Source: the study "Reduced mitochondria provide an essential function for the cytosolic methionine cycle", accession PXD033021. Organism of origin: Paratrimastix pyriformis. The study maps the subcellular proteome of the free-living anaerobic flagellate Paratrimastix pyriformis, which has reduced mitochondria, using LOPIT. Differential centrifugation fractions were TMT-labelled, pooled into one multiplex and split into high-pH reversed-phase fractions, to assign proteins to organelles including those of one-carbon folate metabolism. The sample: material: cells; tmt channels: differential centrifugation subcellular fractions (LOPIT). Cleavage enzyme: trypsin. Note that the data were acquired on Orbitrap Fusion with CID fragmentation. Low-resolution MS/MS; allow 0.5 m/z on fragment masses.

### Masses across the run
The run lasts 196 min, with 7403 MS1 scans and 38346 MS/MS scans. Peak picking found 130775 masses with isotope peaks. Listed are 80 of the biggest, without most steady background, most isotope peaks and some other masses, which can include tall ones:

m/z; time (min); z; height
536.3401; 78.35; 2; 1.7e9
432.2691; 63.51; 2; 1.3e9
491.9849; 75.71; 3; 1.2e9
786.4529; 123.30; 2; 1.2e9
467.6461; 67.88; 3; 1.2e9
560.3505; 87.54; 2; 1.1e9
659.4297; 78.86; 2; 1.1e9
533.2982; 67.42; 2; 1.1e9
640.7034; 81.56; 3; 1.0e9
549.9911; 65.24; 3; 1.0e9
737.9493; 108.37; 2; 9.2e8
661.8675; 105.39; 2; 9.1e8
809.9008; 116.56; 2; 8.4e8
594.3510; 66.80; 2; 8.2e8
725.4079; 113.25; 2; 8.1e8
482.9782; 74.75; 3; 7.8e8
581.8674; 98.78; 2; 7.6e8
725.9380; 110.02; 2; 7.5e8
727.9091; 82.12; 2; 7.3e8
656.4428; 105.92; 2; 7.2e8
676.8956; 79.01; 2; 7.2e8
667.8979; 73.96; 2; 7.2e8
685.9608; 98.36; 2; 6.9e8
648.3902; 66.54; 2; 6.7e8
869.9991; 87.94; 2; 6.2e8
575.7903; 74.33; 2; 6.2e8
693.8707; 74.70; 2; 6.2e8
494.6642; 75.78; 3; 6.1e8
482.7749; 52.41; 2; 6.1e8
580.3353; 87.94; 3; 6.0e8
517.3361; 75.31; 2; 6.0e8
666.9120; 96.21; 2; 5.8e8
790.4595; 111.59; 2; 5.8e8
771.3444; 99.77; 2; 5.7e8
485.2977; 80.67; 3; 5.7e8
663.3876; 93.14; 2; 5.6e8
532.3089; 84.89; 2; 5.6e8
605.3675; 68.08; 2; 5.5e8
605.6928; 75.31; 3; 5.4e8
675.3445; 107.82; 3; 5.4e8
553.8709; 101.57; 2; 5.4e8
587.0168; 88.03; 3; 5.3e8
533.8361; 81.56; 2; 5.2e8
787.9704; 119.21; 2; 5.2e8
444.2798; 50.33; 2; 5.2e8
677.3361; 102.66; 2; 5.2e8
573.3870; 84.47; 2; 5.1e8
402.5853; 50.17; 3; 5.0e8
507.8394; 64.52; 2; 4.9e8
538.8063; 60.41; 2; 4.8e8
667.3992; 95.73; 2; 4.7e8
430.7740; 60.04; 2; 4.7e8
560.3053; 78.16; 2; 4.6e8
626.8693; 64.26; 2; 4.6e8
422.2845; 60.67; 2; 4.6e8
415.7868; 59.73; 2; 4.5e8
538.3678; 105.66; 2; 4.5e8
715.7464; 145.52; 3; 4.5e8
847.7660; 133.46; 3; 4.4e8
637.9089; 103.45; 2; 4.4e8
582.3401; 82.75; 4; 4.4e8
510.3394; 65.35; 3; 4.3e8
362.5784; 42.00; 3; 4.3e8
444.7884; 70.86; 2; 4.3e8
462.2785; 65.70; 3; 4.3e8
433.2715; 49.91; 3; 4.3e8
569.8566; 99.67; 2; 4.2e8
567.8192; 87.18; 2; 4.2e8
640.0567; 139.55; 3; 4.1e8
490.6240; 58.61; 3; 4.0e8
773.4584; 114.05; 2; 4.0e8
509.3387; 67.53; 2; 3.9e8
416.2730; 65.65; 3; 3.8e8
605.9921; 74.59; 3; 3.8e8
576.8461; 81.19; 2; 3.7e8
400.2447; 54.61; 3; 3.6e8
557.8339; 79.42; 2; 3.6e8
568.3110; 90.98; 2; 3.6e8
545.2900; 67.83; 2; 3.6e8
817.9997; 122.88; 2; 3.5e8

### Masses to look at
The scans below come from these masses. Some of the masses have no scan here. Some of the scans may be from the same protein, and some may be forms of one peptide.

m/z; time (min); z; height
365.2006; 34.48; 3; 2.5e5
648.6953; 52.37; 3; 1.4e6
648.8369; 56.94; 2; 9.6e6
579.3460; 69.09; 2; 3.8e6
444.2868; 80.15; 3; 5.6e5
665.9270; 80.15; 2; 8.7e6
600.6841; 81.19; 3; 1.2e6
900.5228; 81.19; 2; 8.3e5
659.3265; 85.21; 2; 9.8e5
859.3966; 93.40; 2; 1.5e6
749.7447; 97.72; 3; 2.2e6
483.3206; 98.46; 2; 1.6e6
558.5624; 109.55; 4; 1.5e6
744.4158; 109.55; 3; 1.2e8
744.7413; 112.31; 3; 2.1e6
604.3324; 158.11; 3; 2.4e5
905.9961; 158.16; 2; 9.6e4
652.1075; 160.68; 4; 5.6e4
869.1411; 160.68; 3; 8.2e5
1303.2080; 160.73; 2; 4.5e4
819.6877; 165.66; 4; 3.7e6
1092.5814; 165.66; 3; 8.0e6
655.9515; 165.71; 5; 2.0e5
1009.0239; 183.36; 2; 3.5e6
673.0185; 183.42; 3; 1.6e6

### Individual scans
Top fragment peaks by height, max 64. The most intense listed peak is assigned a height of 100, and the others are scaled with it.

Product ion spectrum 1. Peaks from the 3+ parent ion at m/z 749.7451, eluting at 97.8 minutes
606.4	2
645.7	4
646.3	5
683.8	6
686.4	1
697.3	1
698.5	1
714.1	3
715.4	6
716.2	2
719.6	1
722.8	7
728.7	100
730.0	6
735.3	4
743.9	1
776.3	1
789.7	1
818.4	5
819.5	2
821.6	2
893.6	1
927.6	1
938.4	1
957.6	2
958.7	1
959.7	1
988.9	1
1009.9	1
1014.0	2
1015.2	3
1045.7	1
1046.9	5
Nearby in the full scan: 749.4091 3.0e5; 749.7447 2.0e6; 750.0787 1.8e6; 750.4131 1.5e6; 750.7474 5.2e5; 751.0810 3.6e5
Assignment: (tmt)-TFQPDK(tmt)DM(ox)LPNLTPR (fairly confident)
From: dihydropyrimidine dehydrogenase (NADP(+)) (PAPYR_2780, A0ABQ8UP25)
Fragment annotation:
715.4: y10 2+
818.4: b5
819.5: b5 isotope

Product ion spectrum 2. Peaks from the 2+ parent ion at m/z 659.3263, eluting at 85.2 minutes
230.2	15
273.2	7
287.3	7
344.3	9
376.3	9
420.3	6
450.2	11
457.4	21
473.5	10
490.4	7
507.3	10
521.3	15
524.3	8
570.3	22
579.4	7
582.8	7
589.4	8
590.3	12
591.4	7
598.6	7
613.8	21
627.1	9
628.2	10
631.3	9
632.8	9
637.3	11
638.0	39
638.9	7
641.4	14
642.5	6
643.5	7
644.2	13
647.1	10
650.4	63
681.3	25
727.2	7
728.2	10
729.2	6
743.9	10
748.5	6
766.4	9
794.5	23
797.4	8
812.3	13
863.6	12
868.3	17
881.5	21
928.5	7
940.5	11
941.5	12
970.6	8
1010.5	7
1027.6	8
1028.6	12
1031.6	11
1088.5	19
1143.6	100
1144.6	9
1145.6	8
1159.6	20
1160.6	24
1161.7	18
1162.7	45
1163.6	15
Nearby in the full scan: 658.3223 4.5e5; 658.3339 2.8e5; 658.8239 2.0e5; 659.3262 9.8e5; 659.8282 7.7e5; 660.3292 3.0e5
Assignment: (tmt)-GYAC(cam)ISFDR (confident)
From: dihydropyrimidine dehydrogenase (NADP(+)) (PAPYR_2780, A0ABQ8UP25)
Fragment annotation:
273.2: y2-NH3
287.3: b1
420.3: y3-NH3
450.2: b2
507.3: y4-NH3 or y8-H2O 2+
521.3: b3
524.3: y4
637.3: y5
650.4: p-H2O 2+
681.3: b4
794.5: b5
797.4: y6
863.6: b6-H2O
868.3: y7
881.5: b6
1010.5: b7-H2O
1028.6: b7
1031.6: y8
1143.6: b8
1144.6: b8 isotope

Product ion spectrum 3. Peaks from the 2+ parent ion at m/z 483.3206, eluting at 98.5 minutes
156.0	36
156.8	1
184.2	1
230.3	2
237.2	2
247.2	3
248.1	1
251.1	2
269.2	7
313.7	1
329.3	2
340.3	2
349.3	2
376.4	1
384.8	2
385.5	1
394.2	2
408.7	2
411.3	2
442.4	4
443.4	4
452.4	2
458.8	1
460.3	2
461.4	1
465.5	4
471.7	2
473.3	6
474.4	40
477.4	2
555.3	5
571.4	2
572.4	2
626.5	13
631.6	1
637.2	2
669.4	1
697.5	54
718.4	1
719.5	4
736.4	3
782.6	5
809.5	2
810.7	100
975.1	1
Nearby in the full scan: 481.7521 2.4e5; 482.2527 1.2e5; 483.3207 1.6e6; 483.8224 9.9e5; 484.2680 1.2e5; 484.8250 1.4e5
Assignment: (tmt)-VLIAAIH (confident)
From: dihydropyrimidine dehydrogenase (NADP(+)) (PAPYR_2780, A0ABQ8UP25)
Fragment annotation:
156.0: y1
269.2: y2
329.3: b1
340.3: y3
442.4: b2
474.4: p-H2O 2+
555.3: b3
626.5: b4
697.5: b5
782.6: a6
810.7: b6

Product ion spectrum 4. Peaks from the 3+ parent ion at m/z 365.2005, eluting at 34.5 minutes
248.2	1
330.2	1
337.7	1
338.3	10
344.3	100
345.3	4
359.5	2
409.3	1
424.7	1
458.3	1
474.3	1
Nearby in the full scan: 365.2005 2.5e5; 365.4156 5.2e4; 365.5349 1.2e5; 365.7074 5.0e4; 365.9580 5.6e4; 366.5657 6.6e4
Assignment: (tmt)-DITASMAR (tentative)
From: glutamate dehydrogenase [NAD(P)(+)] (PAPYR_5105, A0ABQ8UKU7), if the peptide is right
Fragment annotation: no ion series assigned

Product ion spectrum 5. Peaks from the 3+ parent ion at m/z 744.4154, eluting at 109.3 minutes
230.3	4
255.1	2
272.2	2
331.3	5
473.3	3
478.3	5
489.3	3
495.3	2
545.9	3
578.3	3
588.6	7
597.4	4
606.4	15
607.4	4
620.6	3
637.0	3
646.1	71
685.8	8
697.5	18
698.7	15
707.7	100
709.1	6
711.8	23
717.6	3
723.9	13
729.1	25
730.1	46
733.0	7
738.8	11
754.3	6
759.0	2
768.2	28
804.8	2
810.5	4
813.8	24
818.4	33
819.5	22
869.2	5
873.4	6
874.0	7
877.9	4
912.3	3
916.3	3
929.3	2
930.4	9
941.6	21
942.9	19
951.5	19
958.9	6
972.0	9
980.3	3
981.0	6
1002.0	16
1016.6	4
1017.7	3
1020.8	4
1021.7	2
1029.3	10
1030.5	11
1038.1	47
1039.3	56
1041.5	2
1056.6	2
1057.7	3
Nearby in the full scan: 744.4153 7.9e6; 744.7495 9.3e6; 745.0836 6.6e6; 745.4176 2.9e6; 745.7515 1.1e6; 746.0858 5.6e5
Assignment: (tmt)-TFQPDK(tmt)DMLPNLTPR (confident)
From: dihydropyrimidine dehydrogenase (NADP(+)) (PAPYR_2780, A0ABQ8UP25)
Fragment annotation:
272.2: y2
331.3: b1
478.3: b2
578.3: a3
606.4: b3
607.4: b3 isotope
646.1: b7 2+
697.5: y6
707.7: y10 2+
711.8: b8 2+
738.8: p-H2O 3+
768.2: b9 2+
810.5: y7
813.8: y12 2+
818.4: b5
819.5: b5 isotope
930.4: b12 2+
941.6: y8
951.5: y14 2+
972.0: b13-H2O 2+ or b13-NH3 2+
1029.3: b14 2+
1056.6: y9

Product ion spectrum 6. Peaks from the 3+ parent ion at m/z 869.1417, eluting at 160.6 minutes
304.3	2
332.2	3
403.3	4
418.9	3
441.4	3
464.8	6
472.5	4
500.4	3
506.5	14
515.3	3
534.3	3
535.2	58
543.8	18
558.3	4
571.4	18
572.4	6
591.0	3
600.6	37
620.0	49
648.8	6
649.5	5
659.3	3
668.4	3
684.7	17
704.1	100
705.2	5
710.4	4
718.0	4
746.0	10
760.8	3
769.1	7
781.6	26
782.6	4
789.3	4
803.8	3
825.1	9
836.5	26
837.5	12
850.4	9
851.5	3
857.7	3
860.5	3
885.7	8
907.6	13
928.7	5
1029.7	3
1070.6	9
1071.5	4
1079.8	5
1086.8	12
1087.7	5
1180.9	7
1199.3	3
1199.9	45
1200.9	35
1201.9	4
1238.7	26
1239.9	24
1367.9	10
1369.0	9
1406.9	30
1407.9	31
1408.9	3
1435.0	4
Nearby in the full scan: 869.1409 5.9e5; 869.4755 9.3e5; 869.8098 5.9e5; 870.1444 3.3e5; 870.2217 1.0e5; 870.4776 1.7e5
Assignment: (tmt)-ELVPIFTGLPAPAYAPC(cam)AGLYR (confident)
From: Uncharacterized protein (PAPYR_9527, A0ABQ8U845)
Fragment annotation:
418.9: y7 2+
472.5: b2
571.4: b3
572.4: b3 isotope
600.6: b9 2+
620.0: y11 2+
668.4: b4
684.7: b11 2+
704.1: y13 2+
760.8: y14 2+
781.6: b5
782.6: b5 isotope
789.3: y15 2+
836.5: y7
837.5: y7 isotope
850.4: b14 2+
885.7: b15 2+
907.6: y8
928.7: b6
1029.7: b7
1070.6: y9
1071.5: y9 isotope
1086.8: b8
1087.7: b8 isotope
1199.9: b9
1200.9: b9 isotope
1238.7: y11
1239.9: y11 isotope
1367.9: b11
1369.0: b11 isotope
1406.9: y13
1407.9: y13 isotope

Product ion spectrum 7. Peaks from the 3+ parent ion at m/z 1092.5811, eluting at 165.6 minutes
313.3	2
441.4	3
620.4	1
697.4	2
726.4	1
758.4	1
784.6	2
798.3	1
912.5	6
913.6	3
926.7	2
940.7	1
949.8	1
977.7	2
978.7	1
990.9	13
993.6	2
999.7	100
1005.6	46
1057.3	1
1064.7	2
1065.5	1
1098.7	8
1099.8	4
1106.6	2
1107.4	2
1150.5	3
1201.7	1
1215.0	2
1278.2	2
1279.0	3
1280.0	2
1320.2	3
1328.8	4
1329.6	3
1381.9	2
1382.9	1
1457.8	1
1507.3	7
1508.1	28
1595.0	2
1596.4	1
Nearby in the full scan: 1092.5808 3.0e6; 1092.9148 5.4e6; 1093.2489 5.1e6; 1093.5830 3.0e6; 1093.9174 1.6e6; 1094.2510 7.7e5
Assignment: (tmt)-VNPDASVWPSVGGVWAFGGVSGAQTK(tmt)PF (fairly confident)
From: dihydropyrimidine dehydrogenase (NADP(+)) (PAPYR_2780, A0ABQ8UP25)
Fragment annotation:
912.5: b7
913.6: b7 isotope
926.7: b16 2+
977.7: y7
978.7: y7 isotope
990.9: b17-H2O 2+
999.7: b17 2+
1005.6: b26 3+
1098.7: b8
1099.8: b8 isotope
1150.5: b21 2+
1278.2: b24 2+
1328.8: b25 2+
1381.9: b11
1382.9: b11 isotope
1507.3: b26 2+
1595.0: b14

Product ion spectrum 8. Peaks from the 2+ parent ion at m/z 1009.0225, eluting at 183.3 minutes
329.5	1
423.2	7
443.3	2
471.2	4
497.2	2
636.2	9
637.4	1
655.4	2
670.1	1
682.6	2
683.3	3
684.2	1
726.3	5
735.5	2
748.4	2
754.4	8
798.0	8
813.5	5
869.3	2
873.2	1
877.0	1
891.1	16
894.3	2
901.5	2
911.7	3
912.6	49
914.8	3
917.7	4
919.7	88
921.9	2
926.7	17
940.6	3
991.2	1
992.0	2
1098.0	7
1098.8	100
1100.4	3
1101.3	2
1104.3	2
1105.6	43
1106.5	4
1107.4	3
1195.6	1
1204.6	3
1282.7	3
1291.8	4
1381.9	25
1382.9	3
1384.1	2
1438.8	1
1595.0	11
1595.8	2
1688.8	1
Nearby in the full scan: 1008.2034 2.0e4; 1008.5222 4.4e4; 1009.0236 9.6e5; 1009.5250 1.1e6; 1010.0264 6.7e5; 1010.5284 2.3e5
Against scan 7, the neutral mass is about 1258.69 Da lighter. Recurring here: scan 7's b7, b8, b11 and b14.
Assignment: (tmt)-VNPDASVWPSVGGVWAF (confident)
From: dihydropyrimidine dehydrogenase (NADP(+)) (PAPYR_2780, A0ABQ8UP25)
Fragment annotation:
423.2: y3
443.3: b2
636.2: y6
726.3: b5
735.5: y7
813.5: b6
912.6: b7
919.7: y9
1098.8: b8
1105.6: y10
1106.5: y10 isotope
1204.6: y11
1282.7: b10
1291.8: y12
1381.9: b11
1382.9: b11 isotope
1438.8: b12
1595.0: b14
1595.8: b14 isotope

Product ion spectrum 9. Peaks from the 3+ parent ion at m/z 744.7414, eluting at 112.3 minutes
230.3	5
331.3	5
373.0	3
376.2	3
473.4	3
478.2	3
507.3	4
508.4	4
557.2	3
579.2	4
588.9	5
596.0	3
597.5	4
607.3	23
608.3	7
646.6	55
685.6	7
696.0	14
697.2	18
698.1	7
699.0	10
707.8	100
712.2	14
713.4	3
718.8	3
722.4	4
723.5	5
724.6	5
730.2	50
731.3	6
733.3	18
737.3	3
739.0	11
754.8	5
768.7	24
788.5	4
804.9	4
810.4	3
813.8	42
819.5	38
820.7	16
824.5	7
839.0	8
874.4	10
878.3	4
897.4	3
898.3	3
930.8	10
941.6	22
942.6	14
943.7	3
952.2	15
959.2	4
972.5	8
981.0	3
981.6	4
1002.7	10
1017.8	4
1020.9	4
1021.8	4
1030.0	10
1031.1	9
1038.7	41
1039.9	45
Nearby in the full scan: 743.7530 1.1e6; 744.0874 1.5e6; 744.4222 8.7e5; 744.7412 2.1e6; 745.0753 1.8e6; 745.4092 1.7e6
Compared with scan 5, the neutral mass is about 0.98 Da heavier. Shared peaks include that scan's b7 2+, b8 2+, b12 2+, y6, y7, y8, y10 2+ and y12 2+.
Assignment: (tmt)-TFQ(deam)PDK(tmt)DMLPNLTPR (confident)
From: dihydropyrimidine dehydrogenase (NADP(+)) (PAPYR_2780, A0ABQ8UP25)
Fragment annotation:
331.3: b1
478.2: b2
607.3: b3
608.3: b3 isotope
646.6: b7 2+
697.2: y6
698.1: y6 isotope
707.8: y10 2+
712.2: b8 2+
739.0: p-H2O 3+
768.7: b9 2+
810.4: y7
813.8: y12 2+
819.5: b5
820.7: b5 isotope
874.4: b11 2+
878.3: y13 2+
930.8: b12 2+
941.6: y8
942.6: y8 isotope
972.5: b13-NH3 2+ or b13-H2O 2+
981.0: b13 2+
1030.0: b14 2+

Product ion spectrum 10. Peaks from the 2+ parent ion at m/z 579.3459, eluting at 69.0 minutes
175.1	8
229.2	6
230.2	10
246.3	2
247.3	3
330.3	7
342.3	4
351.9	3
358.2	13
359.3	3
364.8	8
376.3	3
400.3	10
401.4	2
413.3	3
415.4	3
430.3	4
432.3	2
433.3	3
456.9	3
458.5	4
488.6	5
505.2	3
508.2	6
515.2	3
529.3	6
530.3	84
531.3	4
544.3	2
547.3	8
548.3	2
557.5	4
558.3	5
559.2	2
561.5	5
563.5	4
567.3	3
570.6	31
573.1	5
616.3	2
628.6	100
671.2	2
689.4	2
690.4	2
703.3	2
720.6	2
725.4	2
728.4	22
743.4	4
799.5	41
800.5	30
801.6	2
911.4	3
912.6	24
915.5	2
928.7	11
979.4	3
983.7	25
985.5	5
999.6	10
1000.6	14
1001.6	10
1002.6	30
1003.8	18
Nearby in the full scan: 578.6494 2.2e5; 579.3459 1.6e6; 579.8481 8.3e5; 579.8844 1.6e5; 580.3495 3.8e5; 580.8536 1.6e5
Assignment: (tmt)-QGDVVALAR (confident)
From: dihydropyrimidine dehydrogenase (NADP(+)) (PAPYR_2780, A0ABQ8UP25)
Fragment annotation:
175.1: y1
229.2: y2-NH3
246.3: y2
330.3: a1
342.3: y3-NH3
358.2: b1
359.3: y3
413.3: y4-NH3
415.4: b2
430.3: y4
529.3: y5
530.3: b3
531.3: b3 isotope
570.6: p-H2O 2+
628.6: y6
725.4: y7-H2O
728.4: b5
743.4: y7
799.5: b6
800.5: y8
801.6: y8 isotope
912.6: b7
983.7: b8

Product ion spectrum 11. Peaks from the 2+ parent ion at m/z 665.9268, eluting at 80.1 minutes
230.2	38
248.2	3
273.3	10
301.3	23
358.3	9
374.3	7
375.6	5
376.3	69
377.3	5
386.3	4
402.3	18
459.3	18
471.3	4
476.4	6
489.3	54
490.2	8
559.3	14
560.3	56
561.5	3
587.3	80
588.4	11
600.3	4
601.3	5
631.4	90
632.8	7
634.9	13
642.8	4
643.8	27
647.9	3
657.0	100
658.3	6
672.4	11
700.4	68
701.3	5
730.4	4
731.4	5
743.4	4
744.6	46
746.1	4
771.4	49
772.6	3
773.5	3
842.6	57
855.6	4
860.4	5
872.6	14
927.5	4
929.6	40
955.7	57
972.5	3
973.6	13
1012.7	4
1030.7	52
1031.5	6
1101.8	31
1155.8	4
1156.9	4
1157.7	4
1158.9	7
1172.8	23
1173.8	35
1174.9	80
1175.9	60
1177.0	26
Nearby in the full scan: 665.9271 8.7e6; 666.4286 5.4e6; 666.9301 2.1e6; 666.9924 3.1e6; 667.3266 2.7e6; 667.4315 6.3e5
Assignment: (tmt)-ATGQIAALK(tmt) (confident)
From: non-specific serine/threonine protein kinase (PAPYR_1195, A0ABQ8UVB0)
Fragment annotation:
273.3: a1
301.3: b1
358.3: y1-H2O
374.3: a2
376.3: y1
377.3: y1 isotope
402.3: b2
459.3: b3
489.3: y2
490.2: y2 isotope
559.3: a4
560.3: y3
561.5: y3 isotope
587.3: b4
588.4: b4 isotope
631.4: y4
657.0: p-H2O 2+
672.4: a5
700.4: b5
701.3: b5 isotope
744.6: y5
771.4: b6
842.6: b7
855.6: y6-NH3
872.6: y6
929.6: y7
955.7: b8
1012.7: y8-H2O
1030.7: y8

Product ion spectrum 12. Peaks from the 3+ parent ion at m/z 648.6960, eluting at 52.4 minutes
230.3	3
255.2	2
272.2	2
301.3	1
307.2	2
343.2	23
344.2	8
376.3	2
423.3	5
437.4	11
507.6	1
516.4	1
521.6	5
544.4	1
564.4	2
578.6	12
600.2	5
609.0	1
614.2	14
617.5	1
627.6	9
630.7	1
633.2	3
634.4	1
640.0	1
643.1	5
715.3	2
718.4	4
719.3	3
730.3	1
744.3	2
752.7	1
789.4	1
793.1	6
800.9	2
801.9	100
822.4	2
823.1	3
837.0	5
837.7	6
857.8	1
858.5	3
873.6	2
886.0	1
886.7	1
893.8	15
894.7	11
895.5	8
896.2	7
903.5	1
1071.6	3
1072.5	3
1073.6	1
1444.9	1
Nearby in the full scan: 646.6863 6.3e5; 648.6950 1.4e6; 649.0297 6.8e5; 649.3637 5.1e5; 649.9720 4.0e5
Assignment: (tmt)-ASQK(tmt)PANAPYDAPR (confident)
From: NodB homology domain-containing protein (PAPYR_5135, A0ABQ8UQT8)
Fragment annotation:
343.2: y3
437.4: b4 2+
521.6: b6 2+
578.6: b7 2+
614.2: b8 2+
718.4: y6
744.3: b10 2+
801.9: b11 2+
822.4: y13 2+
837.0: b12 2+
1071.6: y10
1072.5: y10 isotope

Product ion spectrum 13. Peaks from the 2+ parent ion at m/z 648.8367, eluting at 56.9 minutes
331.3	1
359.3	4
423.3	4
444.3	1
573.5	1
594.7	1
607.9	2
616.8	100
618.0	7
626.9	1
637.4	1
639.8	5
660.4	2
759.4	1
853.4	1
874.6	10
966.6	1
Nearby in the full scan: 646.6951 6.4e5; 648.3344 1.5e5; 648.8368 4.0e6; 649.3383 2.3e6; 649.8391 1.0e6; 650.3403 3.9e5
Assignment: (tmt)-TISEVDM(ox)TR (fairly confident)
From: dihydropyrimidine dehydrogenase (NADP(+)) (PAPYR_2780, A0ABQ8UP25)
Fragment annotation:
331.3: b1
423.3: y3
444.3: b2
639.8: p-H2O 2+
660.4: b4
874.6: b6

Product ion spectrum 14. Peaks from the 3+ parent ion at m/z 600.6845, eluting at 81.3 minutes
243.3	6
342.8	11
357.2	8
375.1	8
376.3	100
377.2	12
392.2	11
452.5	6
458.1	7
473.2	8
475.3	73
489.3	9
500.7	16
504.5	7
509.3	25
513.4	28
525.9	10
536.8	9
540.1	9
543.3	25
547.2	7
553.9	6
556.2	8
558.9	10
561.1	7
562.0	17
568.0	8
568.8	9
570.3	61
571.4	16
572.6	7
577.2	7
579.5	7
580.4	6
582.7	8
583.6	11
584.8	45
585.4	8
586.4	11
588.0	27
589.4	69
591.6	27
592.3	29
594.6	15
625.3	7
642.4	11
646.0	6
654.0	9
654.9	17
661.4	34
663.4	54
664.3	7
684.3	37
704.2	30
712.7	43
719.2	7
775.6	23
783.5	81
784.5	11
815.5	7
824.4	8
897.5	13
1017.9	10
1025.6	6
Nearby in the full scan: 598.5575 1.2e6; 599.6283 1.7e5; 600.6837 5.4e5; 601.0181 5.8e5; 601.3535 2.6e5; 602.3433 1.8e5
Assignment: (tmt)-GGNILVNQNGEVK(tmt) (confident)
From: non-specific serine/threonine protein kinase (PAPYR_1195, A0ABQ8UVB0)
Fragment annotation:
376.3: y1
377.2: y1 isotope
392.2: b6 2+
452.5: y6 2+
458.1: b3
475.3: y2
509.3: y7 2+
513.4: b8 2+
558.9: y8 2+
570.3: b9 2+
586.4: y3-H2O
661.4: y4
663.4: b11 2+
684.3: b5
704.2: b12-H2O 2+
712.7: b12 2+
783.5: b6
784.5: b6 isotope
897.5: b7
1025.6: b8

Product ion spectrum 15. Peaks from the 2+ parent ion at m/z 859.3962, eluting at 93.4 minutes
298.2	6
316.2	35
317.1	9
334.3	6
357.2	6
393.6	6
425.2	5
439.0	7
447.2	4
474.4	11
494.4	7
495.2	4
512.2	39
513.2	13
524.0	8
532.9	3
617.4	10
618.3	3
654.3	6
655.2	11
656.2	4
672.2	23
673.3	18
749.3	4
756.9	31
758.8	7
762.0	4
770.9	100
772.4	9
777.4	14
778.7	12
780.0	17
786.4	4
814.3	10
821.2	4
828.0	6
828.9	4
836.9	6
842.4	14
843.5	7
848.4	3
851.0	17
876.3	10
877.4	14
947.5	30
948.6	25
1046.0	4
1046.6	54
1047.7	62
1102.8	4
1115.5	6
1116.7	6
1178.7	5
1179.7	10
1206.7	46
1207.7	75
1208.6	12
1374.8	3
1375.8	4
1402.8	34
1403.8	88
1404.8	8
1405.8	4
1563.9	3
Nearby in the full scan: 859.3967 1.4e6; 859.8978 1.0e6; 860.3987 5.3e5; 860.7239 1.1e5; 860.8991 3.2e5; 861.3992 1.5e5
Assignment: (tmt)-GC(cam)GLC(cam)VAVC(cam)PVHC(cam) (confident)
From: dihydropyrimidine dehydrogenase (NADP(+)) (PAPYR_2780, A0ABQ8UP25)
Fragment annotation:
298.2: y2-H2O
316.2: y2
447.2: b2
512.2: y4
513.2: y4 isotope
617.4: b4
618.3: b4 isotope
654.3: y5-H2O
672.2: y5
749.3: a5
770.9: b12 2+
777.4: b5
842.4: y7
843.5: y7 isotope
848.4: a6
876.3: b6
947.5: b7
1046.6: b8
1206.7: b9
1374.8: a11
1402.8: b11

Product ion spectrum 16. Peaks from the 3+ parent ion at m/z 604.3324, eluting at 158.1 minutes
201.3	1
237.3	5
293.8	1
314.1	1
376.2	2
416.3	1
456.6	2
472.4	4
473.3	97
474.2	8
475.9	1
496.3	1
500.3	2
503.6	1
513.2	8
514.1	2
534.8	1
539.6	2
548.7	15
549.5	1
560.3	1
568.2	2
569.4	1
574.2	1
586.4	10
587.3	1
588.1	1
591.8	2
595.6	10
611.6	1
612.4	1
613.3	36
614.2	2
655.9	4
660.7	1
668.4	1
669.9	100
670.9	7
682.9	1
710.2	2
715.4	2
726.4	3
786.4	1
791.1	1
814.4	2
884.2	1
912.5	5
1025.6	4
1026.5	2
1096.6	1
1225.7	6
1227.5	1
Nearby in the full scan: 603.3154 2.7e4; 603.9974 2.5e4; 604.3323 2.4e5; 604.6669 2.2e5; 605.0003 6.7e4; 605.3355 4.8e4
Assignment: (tmt)-N(deam)MSYWLAEIPK(tmt) (fairly confident)
From: dihydropyrimidine dehydrogenase (NADP(+)) (PAPYR_2780, A0ABQ8UP25)
Fragment annotation:
237.3: y2 2+
376.2: y1
456.6: b5 2+
473.3: y2
474.2: y2 isotope
513.2: b6 2+
548.7: b7 2+
586.4: y3
587.3: y3 isotope
613.3: b8 2+
669.9: b9 2+
726.4: b4
912.5: b5
1025.6: b6
1026.5: b6 isotope
1225.7: b8

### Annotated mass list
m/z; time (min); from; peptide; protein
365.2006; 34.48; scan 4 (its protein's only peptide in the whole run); (tmt)-DITASMAR (only a guess); glutamate dehydrogenase [NAD(P)(+)] (A0ABQ8UKU7), if the peptide is right (rests on one peptide)
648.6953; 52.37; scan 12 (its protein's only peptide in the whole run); (tmt)-ASQK(tmt)PANAPYDAPR; NodB homology domain-containing protein (A0ABQ8UQT8) (rests on one peptide)
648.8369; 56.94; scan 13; (tmt)-TISEVDM(ox)TR; dihydropyrimidine dehydrogenase (NADP(+)) (A0ABQ8UP25)
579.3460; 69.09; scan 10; (tmt)-QGDVVALAR; dihydropyrimidine dehydrogenase (NADP(+)) (A0ABQ8UP25)
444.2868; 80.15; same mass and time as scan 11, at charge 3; (tmt)-ATGQIAALK(tmt); non-specific serine/threonine protein kinase (A0ABQ8UVB0)
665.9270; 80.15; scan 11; (tmt)-ATGQIAALK(tmt); non-specific serine/threonine protein kinase (A0ABQ8UVB0)
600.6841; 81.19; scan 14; (tmt)-GGNILVNQNGEVK(tmt); non-specific serine/threonine protein kinase (A0ABQ8UVB0)
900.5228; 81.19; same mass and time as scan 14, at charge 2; (tmt)-GGNILVNQNGEVK(tmt); non-specific serine/threonine protein kinase (A0ABQ8UVB0)
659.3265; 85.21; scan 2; (tmt)-GYAC(cam)ISFDR; dihydropyrimidine dehydrogenase (NADP(+)) (A0ABQ8UP25)
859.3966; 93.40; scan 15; (tmt)-GC(cam)GLC(cam)VAVC(cam)PVHC(cam); dihydropyrimidine dehydrogenase (NADP(+)) (A0ABQ8UP25)
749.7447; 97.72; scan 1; (tmt)-TFQPDK(tmt)DM(ox)LPNLTPR; dihydropyrimidine dehydrogenase (NADP(+)) (A0ABQ8UP25)
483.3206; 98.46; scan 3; (tmt)-VLIAAIH; dihydropyrimidine dehydrogenase (NADP(+)) (A0ABQ8UP25)
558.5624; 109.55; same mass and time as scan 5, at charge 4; (tmt)-TFQPDK(tmt)DMLPNLTPR; dihydropyrimidine dehydrogenase (NADP(+)) (A0ABQ8UP25)
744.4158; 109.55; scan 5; (tmt)-TFQPDK(tmt)DMLPNLTPR; dihydropyrimidine dehydrogenase (NADP(+)) (A0ABQ8UP25)
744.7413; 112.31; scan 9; (tmt)-TFQ(deam)PDK(tmt)DMLPNLTPR; dihydropyrimidine dehydrogenase (NADP(+)) (A0ABQ8UP25)
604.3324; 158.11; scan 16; (tmt)-N(deam)MSYWLAEIPK(tmt); dihydropyrimidine dehydrogenase (NADP(+)) (A0ABQ8UP25)
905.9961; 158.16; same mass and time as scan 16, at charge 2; (tmt)-N(deam)MSYWLAEIPK(tmt); dihydropyrimidine dehydrogenase (NADP(+)) (A0ABQ8UP25)
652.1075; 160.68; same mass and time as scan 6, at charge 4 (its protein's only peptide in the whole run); (tmt)-ELVPIFTGLPAPAYAPC(cam)AGLYR; Uncharacterized protein (A0ABQ8U845) (rests on one peptide)
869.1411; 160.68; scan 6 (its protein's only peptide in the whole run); (tmt)-ELVPIFTGLPAPAYAPC(cam)AGLYR; Uncharacterized protein (A0ABQ8U845) (rests on one peptide)
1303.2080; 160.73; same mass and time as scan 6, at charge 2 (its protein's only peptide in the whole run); (tmt)-ELVPIFTGLPAPAYAPC(cam)AGLYR; Uncharacterized protein (A0ABQ8U845) (rests on one peptide)
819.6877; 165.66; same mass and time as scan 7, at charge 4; (tmt)-VNPDASVWPSVGGVWAFGGVSGAQTK(tmt)PF; dihydropyrimidine dehydrogenase (NADP(+)) (A0ABQ8UP25)
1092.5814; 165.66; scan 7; (tmt)-VNPDASVWPSVGGVWAFGGVSGAQTK(tmt)PF; dihydropyrimidine dehydrogenase (NADP(+)) (A0ABQ8UP25)
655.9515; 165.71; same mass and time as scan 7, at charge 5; (tmt)-VNPDASVWPSVGGVWAFGGVSGAQTK(tmt)PF; dihydropyrimidine dehydrogenase (NADP(+)) (A0ABQ8UP25)
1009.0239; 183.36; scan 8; (tmt)-VNPDASVWPSVGGVWAF; dihydropyrimidine dehydrogenase (NADP(+)) (A0ABQ8UP25)
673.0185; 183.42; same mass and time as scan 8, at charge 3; (tmt)-VNPDASVWPSVGGVWAF; dihydropyrimidine dehydrogenase (NADP(+)) (A0ABQ8UP25)

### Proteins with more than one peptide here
- Scans 1, 2, 3, 5, 7, 8, 9, 10, 13, 15 and 16: 9 peptides of dihydropyrimidine dehydrogenase (NADP(+)) (PAPYR_2780, A0ABQ8UP25). These scans cover residues 567-581, 601-611, 620-626, 732-740, 762-789, 984-992, 1007-1015 and 1028-1040 of its 1051 residues.
- Scans 11 and 14: 2 peptides of non-specific serine/threonine protein kinase (PAPYR_1195, A0ABQ8UVB0). These scans cover residues 36-44 and 141-153 of its 360 residues.